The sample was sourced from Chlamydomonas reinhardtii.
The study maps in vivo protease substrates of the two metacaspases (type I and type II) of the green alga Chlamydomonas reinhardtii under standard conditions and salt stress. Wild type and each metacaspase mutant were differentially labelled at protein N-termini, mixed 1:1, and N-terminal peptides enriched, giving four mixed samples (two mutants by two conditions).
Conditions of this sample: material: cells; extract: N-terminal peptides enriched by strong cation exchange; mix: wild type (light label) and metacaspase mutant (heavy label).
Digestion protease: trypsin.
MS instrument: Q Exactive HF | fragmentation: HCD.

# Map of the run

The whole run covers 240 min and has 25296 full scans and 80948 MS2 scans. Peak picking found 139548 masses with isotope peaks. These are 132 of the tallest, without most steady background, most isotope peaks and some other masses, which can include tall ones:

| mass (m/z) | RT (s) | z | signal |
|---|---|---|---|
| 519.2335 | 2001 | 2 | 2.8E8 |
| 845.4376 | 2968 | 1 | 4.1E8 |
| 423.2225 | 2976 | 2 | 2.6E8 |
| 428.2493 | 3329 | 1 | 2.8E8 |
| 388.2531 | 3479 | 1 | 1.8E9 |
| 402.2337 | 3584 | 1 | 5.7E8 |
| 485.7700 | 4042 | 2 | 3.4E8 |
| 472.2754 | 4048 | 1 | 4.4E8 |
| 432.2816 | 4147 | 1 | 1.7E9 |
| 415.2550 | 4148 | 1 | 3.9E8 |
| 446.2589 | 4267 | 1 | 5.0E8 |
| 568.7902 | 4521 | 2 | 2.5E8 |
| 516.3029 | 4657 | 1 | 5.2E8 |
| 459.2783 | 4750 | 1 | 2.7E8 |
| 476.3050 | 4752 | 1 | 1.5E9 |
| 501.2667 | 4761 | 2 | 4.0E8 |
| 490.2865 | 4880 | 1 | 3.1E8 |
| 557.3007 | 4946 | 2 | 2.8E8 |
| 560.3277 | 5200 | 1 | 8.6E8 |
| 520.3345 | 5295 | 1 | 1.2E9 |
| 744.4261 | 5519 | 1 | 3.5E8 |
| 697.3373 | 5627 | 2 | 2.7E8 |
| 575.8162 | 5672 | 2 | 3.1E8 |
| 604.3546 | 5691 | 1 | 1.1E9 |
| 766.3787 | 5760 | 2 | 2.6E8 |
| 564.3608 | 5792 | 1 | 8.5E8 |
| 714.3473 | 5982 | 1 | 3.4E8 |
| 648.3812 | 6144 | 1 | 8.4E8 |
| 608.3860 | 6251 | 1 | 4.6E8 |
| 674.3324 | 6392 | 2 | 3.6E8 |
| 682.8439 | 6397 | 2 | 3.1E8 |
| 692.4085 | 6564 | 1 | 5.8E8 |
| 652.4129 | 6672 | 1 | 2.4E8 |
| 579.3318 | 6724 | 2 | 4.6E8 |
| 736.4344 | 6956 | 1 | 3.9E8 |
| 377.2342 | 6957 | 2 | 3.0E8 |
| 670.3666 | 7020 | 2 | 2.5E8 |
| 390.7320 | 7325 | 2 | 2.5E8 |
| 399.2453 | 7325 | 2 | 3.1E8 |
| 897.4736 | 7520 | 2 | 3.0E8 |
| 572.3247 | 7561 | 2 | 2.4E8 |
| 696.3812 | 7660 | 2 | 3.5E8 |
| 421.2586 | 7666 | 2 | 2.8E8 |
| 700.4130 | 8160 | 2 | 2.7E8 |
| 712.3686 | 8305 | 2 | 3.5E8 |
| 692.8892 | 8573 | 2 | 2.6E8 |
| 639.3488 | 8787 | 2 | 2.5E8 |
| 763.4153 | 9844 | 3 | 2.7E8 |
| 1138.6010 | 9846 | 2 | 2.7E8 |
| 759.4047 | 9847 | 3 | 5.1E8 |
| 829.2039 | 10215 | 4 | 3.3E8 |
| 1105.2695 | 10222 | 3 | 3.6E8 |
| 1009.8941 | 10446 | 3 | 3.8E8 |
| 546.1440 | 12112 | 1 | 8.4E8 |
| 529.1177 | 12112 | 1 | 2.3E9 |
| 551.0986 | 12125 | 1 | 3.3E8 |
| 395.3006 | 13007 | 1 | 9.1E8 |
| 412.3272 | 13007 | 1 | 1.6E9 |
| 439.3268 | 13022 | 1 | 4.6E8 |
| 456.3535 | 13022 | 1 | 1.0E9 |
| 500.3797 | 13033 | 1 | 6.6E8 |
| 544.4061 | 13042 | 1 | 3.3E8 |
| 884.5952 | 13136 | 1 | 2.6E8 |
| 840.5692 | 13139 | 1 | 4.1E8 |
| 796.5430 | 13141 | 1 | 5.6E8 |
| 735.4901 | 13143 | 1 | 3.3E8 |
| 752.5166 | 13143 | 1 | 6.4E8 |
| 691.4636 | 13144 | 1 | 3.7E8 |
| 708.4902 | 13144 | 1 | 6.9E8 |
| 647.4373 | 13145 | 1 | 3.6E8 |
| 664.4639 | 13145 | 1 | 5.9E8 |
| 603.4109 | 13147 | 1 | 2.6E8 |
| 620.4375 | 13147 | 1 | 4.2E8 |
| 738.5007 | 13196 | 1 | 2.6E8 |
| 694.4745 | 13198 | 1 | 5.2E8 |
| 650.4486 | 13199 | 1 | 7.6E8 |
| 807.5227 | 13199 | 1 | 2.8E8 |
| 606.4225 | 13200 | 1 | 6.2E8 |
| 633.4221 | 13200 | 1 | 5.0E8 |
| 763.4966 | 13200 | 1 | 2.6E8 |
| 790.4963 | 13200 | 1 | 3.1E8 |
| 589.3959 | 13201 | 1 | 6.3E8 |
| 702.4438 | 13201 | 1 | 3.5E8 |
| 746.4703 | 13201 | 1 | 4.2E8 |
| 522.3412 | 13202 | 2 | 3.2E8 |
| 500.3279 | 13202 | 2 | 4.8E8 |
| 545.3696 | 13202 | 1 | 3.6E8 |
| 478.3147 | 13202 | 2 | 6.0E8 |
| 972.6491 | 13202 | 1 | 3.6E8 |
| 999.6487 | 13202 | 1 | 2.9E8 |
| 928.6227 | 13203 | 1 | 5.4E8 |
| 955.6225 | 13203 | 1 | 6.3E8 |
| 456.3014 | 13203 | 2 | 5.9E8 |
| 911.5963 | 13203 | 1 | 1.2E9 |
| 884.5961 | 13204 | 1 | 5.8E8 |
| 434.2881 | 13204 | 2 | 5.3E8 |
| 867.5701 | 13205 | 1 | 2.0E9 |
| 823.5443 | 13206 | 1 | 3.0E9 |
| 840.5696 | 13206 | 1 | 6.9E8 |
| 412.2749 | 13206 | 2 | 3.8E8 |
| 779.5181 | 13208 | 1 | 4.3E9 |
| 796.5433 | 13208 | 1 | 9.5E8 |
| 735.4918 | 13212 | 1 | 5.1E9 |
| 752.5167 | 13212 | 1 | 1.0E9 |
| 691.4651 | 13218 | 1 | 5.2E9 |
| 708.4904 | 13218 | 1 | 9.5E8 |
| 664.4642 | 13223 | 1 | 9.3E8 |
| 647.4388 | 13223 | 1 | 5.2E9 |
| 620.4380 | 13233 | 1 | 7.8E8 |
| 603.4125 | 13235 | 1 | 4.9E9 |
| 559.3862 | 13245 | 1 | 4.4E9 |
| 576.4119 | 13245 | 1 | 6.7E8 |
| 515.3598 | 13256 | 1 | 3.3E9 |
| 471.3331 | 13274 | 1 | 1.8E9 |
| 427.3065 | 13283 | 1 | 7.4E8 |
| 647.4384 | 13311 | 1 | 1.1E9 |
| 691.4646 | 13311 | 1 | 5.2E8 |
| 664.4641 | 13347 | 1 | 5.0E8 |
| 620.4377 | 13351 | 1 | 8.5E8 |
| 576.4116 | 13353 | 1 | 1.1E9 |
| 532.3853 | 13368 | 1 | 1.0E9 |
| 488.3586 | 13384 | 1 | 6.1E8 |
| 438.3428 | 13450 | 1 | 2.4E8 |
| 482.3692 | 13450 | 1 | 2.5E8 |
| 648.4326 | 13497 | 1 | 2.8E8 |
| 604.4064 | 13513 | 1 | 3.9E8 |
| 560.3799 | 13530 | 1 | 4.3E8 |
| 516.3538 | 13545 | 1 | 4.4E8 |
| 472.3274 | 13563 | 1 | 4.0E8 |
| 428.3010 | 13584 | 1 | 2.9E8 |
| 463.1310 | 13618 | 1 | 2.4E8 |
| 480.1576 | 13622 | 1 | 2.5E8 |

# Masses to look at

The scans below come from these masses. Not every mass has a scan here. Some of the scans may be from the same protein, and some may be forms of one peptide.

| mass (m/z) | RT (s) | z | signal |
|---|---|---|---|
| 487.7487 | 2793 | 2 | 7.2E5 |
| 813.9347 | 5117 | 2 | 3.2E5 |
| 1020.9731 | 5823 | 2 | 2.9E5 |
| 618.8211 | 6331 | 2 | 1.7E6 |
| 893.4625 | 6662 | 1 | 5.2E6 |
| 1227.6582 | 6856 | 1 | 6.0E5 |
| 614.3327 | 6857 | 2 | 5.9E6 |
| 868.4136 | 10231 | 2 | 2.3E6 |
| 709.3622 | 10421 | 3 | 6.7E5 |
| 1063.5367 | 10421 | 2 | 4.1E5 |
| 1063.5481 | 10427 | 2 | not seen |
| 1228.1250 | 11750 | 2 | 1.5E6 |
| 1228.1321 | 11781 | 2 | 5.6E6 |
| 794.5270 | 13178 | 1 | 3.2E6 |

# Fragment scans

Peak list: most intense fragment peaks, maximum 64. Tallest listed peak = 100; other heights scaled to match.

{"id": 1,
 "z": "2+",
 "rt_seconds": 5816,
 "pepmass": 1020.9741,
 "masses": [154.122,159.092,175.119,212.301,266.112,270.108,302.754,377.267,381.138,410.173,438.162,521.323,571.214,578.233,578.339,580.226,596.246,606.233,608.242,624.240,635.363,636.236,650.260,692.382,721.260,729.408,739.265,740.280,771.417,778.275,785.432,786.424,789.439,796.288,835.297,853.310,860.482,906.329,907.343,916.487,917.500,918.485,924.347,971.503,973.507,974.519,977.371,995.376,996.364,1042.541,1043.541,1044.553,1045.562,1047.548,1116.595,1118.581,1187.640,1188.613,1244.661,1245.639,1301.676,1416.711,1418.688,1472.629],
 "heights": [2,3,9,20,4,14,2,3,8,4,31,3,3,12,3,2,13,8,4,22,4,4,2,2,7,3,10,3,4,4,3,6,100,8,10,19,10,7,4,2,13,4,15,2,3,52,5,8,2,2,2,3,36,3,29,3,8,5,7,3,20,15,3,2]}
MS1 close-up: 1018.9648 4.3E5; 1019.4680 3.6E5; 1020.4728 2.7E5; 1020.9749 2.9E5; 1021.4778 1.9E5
Leading candidate: unidentified

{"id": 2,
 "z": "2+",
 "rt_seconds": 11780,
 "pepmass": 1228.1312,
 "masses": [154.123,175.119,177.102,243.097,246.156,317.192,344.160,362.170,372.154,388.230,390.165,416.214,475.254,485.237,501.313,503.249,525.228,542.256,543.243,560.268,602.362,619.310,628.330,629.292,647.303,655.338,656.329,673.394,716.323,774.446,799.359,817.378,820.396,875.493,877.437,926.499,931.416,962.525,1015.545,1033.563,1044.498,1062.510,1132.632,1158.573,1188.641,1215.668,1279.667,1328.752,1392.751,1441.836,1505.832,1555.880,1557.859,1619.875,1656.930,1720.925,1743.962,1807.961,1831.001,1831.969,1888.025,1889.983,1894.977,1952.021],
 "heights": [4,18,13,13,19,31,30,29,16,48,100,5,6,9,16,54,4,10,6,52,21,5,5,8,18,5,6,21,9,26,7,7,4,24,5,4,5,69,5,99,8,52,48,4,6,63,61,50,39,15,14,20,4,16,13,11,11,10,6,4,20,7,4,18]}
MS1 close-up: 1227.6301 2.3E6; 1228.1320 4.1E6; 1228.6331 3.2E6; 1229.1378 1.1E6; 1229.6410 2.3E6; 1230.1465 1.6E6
Leading candidate: ADGFIGSSTNLIM(+15.99)VASTTATLAAAR [confident, 99%]
Annotated peaks: y1 (175.119), y2 (246.156), y3 (317.192), y4 (388.230), internal STNL (416.214), y5 (501.313), y6 (602.362), y7 (673.394), y8 (774.446), y9 (875.493), y10 (962.525), y11-H2O (1015.545), y11 (1033.563), y12 (1132.632), b12-H2O (1158.573), y13-CH4SO (1215.668), y13 (1279.667), y14-CH4SO (1328.752), y14 (1392.751), y15-CH4SO (1441.836), y15 (1505.832), y16-CH4SO (1555.880), y16 (1619.875), y17-CH4SO (1656.930), y17 (1720.925), y18-CH4SO (1743.962), y18 (1807.961), y19-CH4SO (1831.001), y19 (1894.977), y20 (1952.021)

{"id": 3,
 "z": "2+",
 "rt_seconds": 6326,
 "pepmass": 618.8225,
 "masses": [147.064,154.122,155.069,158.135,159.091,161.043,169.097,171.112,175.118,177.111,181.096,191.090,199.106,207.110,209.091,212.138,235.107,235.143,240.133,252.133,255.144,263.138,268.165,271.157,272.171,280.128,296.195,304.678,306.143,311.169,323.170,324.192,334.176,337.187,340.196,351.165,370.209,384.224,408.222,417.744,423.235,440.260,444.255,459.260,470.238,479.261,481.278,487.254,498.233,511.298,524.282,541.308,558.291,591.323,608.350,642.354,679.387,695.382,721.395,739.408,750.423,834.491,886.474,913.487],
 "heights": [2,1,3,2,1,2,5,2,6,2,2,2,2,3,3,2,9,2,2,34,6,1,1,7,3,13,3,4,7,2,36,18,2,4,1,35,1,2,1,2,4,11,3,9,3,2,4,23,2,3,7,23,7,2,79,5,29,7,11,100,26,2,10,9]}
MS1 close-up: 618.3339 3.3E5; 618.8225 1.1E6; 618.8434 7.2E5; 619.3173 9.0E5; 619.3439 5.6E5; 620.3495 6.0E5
Leading candidate: (-17.03)-QPAAFPTPPTAR [confident, 99%]
Annotated peaks: internal PA (169.097), internal PT-CO (171.112), y1 (175.118), a2 (181.096), internal PT (199.106), b2 (209.091), internal PAA (240.133), a3 (252.133), b3 (280.128), a4 (323.170), b4 (351.165), y7^2 (370.209), y4 (444.255), a5 (470.238), y9^2 (479.261), b5 (498.233), y5-NH3 (524.282), y5 (541.308), y6 (642.354), y7-H2O (721.395), y7 (739.408), y8 (886.474)

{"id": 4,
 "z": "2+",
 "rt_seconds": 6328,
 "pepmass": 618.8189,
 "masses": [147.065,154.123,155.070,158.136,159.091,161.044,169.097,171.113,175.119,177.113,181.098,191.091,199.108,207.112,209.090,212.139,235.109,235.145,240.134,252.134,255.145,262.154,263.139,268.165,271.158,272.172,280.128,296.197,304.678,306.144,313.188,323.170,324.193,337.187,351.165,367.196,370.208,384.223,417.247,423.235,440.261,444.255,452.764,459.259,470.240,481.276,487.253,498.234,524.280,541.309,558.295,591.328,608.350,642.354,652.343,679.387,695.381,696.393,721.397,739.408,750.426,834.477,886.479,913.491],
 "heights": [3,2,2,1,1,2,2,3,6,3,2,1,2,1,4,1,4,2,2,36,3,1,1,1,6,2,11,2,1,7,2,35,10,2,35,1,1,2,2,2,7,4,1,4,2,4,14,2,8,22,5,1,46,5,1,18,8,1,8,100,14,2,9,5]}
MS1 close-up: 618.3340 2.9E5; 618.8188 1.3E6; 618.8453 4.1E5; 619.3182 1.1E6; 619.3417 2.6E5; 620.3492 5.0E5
The same precursor as scan 3 and at about the same time. Recurring here: that scan's b5, y1, y4, y5, y6, y7, y7^2 and y8.
Leading candidate: (-17.03)-QPAAFPTPPTAR [confident, 99%]
Annotated peaks: internal PA (169.097), internal PT-CO (171.113), y1 (175.119), a2 (181.098), internal PT (199.108), b2 (209.090), internal PAA (240.134), a3 (252.134), b3 (280.128), a4 (323.170), b4 (351.165), internal PPTA (367.196), y7^2 (370.208), y4 (444.255), a5 (470.240), b5 (498.234), y5-NH3 (524.280), y5 (541.309), y6 (642.354), y7-H2O (721.397), y7 (739.408), y8 (886.479)

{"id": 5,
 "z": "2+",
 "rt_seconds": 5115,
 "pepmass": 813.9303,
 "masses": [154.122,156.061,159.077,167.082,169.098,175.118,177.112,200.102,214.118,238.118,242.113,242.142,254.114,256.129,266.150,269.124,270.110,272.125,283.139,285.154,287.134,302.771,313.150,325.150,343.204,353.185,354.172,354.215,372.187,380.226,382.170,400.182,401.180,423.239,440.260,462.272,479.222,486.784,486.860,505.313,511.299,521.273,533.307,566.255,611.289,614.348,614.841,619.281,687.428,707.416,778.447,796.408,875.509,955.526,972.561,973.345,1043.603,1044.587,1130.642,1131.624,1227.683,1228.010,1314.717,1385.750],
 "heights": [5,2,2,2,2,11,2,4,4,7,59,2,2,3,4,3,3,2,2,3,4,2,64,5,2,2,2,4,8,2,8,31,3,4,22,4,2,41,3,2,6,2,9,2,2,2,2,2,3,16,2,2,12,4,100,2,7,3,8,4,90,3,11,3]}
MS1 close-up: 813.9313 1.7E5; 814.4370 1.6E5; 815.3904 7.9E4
Leading candidate: (+42.01)-AQASPSAPPAPVAPPAR [confident, 99%]
Annotated peaks: internal AS (159.077), internal AP (169.098), y1 (175.118), internal QA (200.102), a2 (214.118), internal ASP-H2O (238.118), b2 (242.113), internal SPS-H2O (254.114), internal ASP (256.129), internal APP (266.150), internal QAS-H2O (269.124), internal SPS (272.125), a3 (285.154), internal QAS (287.134), b3 (313.150), y3 (343.204), a4 (372.187), b4-H2O (382.170), b4 (400.182), y4 (440.260), internal PPAPV (462.272), b5-H2O (479.222), y10^2 (486.784), y5 (511.299), internal PSAPPA (521.273), internal PPAPVA (533.307), b6-H2O (566.255), y13^2 (614.348), y7 (707.416), y9 (875.509), y10-NH3 (955.526), y10 (972.561), y11 (1043.603), y13 (1227.683), y14 (1314.717), y15 (1385.750)

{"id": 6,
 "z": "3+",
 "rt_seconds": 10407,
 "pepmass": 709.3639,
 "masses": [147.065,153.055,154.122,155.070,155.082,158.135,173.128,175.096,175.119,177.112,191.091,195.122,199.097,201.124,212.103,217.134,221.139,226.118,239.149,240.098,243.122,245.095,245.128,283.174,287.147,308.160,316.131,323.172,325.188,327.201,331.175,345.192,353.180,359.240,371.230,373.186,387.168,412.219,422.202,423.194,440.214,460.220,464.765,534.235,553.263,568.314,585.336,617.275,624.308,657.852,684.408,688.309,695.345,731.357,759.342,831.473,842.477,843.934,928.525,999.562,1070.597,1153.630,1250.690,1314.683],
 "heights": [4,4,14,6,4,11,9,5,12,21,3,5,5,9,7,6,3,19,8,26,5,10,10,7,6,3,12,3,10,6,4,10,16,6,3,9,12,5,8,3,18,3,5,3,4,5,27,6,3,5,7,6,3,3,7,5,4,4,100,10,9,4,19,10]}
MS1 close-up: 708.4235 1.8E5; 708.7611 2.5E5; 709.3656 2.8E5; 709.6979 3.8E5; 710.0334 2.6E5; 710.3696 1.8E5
Leading candidate: (-17.03)-QQLSPGAFPM(+15.99)AAPFVPEALR [confident, 99%]
Annotated peaks: internal PG (155.082), internal LS-CO (173.128), y1 (175.119), internal LS (201.124), a2 (212.103), internal FP-CO (217.134), internal PGA (226.118), b2 (240.098), internal PM(+15.99) (245.095), internal FP (245.128), internal PM(+15.99)A (316.131), a3 (325.188), b3 (353.180), y3 (359.240), internal PGAF (373.186), internal PM(+15.99)AA (387.168), a4 (412.219), b4-H2O (422.202), b4 (440.214), y8^2 (464.765), y5-NH3 (568.314), y5 (585.336), internal PGAFPM(+15.99) (617.275), y12^2 (657.852), y6 (684.408), y7 (831.473), y16^2 (843.934), y8 (928.525), y9 (999.562), y10 (1070.597), y11-CH4SO (1153.630), y12-CH4SO (1250.690), y12 (1314.683)

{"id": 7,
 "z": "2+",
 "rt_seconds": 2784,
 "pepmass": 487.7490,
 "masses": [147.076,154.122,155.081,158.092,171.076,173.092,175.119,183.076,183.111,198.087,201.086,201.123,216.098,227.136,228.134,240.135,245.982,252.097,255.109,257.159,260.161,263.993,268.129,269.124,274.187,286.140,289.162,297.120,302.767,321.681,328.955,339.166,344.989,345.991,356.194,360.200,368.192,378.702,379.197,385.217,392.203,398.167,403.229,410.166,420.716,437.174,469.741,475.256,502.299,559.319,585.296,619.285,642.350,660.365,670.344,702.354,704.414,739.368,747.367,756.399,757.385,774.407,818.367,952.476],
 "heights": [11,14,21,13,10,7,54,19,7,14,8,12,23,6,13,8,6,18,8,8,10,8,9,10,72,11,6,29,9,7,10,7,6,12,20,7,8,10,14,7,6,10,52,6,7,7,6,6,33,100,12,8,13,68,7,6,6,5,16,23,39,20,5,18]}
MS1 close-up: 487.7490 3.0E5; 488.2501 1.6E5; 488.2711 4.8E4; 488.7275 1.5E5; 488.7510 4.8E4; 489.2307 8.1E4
Leading candidate: (+42.01)-GTNTGVEVR [confident, 99%]
Annotated peaks: y1-NH3 (158.092), a2 (173.092), y1 (175.119), b2-H2O (183.076), internal TN-H2O (198.087), b2 (201.086), internal TN (216.098), y2-NH3 (257.159), internal GVE-H2O (268.129), y2 (274.187), internal GVE (286.140), b3-H2O (297.120), y6-H2O^2 (321.681), y7-H2O^2 (378.702), y7-NH3^2 (379.197), y3-H2O (385.217), b4-H2O (398.167), y3 (403.229), y4 (502.299), y5 (559.319), y6-H2O (642.350), y6 (660.365), y7-H2O (756.399), y7-NH3 (757.385), y7 (774.407)

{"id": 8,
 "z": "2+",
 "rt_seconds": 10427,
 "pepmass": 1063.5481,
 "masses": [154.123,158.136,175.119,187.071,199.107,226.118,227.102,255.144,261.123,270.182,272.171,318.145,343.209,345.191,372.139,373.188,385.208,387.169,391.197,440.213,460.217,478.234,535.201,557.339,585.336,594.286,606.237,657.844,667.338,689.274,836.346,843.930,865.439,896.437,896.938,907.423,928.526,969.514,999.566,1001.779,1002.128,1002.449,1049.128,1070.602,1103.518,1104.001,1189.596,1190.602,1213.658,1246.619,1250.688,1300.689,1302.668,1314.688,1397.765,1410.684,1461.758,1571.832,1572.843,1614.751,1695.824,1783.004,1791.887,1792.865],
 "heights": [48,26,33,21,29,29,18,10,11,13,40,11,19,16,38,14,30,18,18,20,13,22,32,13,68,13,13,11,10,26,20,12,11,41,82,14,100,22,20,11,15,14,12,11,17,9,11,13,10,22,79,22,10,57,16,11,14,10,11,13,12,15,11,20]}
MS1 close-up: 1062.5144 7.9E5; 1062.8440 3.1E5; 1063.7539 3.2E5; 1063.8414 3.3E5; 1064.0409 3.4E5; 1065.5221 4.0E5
The same neutral mass as scan 6, in a different charge state and at about the same time. The peaks in common include that scan's y1, y5, y8, y9, y10, y12, y12^2 and y16^2.
Leading candidate: (-17.03)-QQLSPGAFPM(+15.99)AAPFVPEALR [fairly confident, 90%]
Annotated peaks: y1 (175.119), internal PGA (226.118), internal PGAF (373.188), internal PM(+15.99)AA (387.169), b4 (440.213), y5 (585.336), b6 (594.286), y12^2 (657.844), y16^2 (843.930), y8 (928.526), y9 (999.566), y10 (1070.602), y12-CH4SO (1250.688), y12 (1314.688), y13-CH4SO (1397.765), y13 (1461.758)

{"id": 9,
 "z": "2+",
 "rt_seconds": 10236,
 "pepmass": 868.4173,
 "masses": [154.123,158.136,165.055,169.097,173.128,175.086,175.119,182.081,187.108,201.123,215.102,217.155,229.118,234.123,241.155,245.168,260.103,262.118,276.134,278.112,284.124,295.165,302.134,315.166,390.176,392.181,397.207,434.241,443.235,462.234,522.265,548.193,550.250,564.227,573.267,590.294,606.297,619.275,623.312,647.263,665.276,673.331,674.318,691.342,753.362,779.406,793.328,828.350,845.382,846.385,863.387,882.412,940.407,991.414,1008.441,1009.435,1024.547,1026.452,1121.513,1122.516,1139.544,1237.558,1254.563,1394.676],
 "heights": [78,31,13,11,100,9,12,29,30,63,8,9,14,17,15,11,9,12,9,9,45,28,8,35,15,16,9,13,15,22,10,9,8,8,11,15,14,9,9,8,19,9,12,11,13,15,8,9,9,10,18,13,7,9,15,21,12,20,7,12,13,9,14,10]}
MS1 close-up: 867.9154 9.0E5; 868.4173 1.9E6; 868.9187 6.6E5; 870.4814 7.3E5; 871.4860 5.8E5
Leading candidate: SLNFQTGDYLDVSIY as its M+1 isotope [confident, 99%]
Annotated peaks: internal VS-H2O (169.097), a2 (173.128), y1 (182.081), internal VS (187.108), b2 (201.123), internal DV (215.102), internal LD (229.118), internal NF-CO (234.123), internal NF (262.118), internal FQ (276.134), internal DVS-H2O (284.124), y2 (295.165), internal DVS (302.134), b3 (315.166), internal NFQ (390.176), internal DYL (392.181), a4 (434.241), b4 (462.234), b5-NH3 (573.267), b5 (590.294), b6-H2O (673.331), b6-NH3 (674.318), b6 (691.342), b8-H2O (845.382), b8-H2O iso1 (846.385), b8 (863.387), b9-H2O (1008.441), b9-NH3 (1009.435), b9 (1026.452), b10-NH3 (1122.516), b10 (1139.544), b11 (1254.563)

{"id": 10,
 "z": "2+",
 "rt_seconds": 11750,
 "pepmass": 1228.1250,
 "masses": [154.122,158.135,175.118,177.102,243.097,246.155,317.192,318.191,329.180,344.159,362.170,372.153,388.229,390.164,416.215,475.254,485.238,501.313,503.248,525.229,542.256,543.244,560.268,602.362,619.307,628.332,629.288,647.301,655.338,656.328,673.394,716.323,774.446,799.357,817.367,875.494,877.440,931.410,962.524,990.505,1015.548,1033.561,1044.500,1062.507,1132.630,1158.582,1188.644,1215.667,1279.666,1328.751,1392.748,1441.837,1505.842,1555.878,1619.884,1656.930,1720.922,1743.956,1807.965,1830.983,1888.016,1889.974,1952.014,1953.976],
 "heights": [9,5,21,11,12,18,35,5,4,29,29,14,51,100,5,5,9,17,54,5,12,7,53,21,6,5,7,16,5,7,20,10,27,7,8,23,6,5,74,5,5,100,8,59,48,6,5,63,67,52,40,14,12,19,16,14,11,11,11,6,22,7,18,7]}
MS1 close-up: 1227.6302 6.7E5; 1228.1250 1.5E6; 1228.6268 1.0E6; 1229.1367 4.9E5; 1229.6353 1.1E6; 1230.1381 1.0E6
Same precursor as scan 2. Recurring here: that scan's y12, y13, y14, y15, y16, y17, y18 and y20.
Leading candidate: ADGFIGSSTNLIM(+15.99)VASTTATLAAAR [confident, 99%]
Annotated peaks: y1 (175.118), y2 (246.155), y3 (317.192), internal TNL (329.180), y4 (388.229), internal STNL (416.215), y5 (501.313), y6 (602.362), y7 (673.394), y8 (774.446), y9 (875.494), y10 (962.524), y11-H2O (1015.548), y11 (1033.561), y12 (1132.630), b12-H2O (1158.582), y13-CH4SO (1215.667), y13 (1279.666), y14-CH4SO (1328.751), y14 (1392.748), y15-CH4SO (1441.837), y15 (1505.842), y16-CH4SO (1555.878), y16 (1619.884), y17-CH4SO (1656.930), y17 (1720.922), y18-CH4SO (1743.956), y18 (1807.965), y19-CH4SO (1830.983), y20-CH4SO (1888.016), y20 (1952.014)

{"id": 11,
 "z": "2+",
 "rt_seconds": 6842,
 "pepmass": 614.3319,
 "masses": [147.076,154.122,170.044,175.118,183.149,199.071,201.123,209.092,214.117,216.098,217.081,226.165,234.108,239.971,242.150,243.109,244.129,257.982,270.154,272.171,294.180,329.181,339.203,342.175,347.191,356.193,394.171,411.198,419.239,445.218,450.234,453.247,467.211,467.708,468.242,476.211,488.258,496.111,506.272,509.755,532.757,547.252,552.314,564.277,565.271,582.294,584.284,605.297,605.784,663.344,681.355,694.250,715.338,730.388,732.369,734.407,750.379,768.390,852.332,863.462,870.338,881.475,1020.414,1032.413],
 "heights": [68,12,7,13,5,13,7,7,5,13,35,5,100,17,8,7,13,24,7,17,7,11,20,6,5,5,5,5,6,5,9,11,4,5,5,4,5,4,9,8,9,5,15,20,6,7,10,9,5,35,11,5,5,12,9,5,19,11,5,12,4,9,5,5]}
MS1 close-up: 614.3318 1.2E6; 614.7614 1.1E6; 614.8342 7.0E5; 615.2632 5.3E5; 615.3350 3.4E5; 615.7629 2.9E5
Leading candidate: EPIQNVSILSQ [confident, 99%]
Annotated peaks: y1 (147.076), internal SI (201.123), b2-H2O (209.092), internal NV (214.117), y2-H2O (216.098), y2-NH3 (217.081), y2 (234.108), internal IQ (242.150), internal QN (243.109), y3-H2O (329.181), internal PIQ (339.203), internal QNV (342.175), y3 (347.191), internal IQN (356.193), b4-H2O (450.234), internal PIQN (453.247), b4 (468.242), internal PIQNV (552.314), b5-H2O (564.277), b5 (582.294), b6-H2O (663.344), b6 (681.355), b7-H2O (750.379), b7 (768.390), b8-H2O (863.462), b8 (881.475)

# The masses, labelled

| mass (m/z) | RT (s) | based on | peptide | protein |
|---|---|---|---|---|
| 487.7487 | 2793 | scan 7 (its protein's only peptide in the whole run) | (+42.01)-GTNTGVEVR | Uncharacterized protein (A0A2K3DJH0) (rests on one peptide) |
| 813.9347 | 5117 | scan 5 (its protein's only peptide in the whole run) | (+42.01)-AQASPSAPPAPVAPPAR | Uncharacterized protein (A0A2K3E3T7) (rests on one peptide) |
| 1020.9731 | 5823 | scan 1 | unknown | - |
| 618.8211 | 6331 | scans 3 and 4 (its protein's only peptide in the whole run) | (-17.03)-QPAAFPTPPTAR | Peptide-N-glycosidase F N-terminal domain-containing protein (A0A2K3D997) (rests on one peptide) |
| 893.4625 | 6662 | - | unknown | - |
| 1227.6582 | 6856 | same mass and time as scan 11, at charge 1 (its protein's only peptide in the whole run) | EPIQNVSILSQ | RING-type domain-containing protein (A0A2K3E565) (rests on one peptide) |
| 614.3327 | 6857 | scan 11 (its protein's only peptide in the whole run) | EPIQNVSILSQ | RING-type domain-containing protein (A0A2K3E565) (rests on one peptide) |
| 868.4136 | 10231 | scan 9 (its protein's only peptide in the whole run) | SLNFQTGDYLDVSIY as its M+1 isotope | Histone deacetylase complex subunit SAP18 (A0A2K3DCK4) (rests on one peptide) |
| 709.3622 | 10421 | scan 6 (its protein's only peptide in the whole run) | (-17.03)-QQLSPGAFPM(+15.99)AAPFVPEALR | Uncharacterized protein (A0A2K3DP46) (rests on one peptide) |
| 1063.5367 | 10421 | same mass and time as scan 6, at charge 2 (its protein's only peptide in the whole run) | (-17.03)-QQLSPGAFPM(+15.99)AAPFVPEALR | Uncharacterized protein (A0A2K3DP46) (rests on one peptide) |
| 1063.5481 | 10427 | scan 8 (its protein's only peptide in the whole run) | (-17.03)-QQLSPGAFPM(+15.99)AAPFVPEALR | Uncharacterized protein (A0A2K3DP46) (rests on one peptide) |
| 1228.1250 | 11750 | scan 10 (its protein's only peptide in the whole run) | ADGFIGSSTNLIM(+15.99)VASTTATLAAAR | PSAK (rests on one peptide) |
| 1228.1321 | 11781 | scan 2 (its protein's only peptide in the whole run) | ADGFIGSSTNLIM(+15.99)VASTTATLAAAR | PSAK (rests on one peptide) |
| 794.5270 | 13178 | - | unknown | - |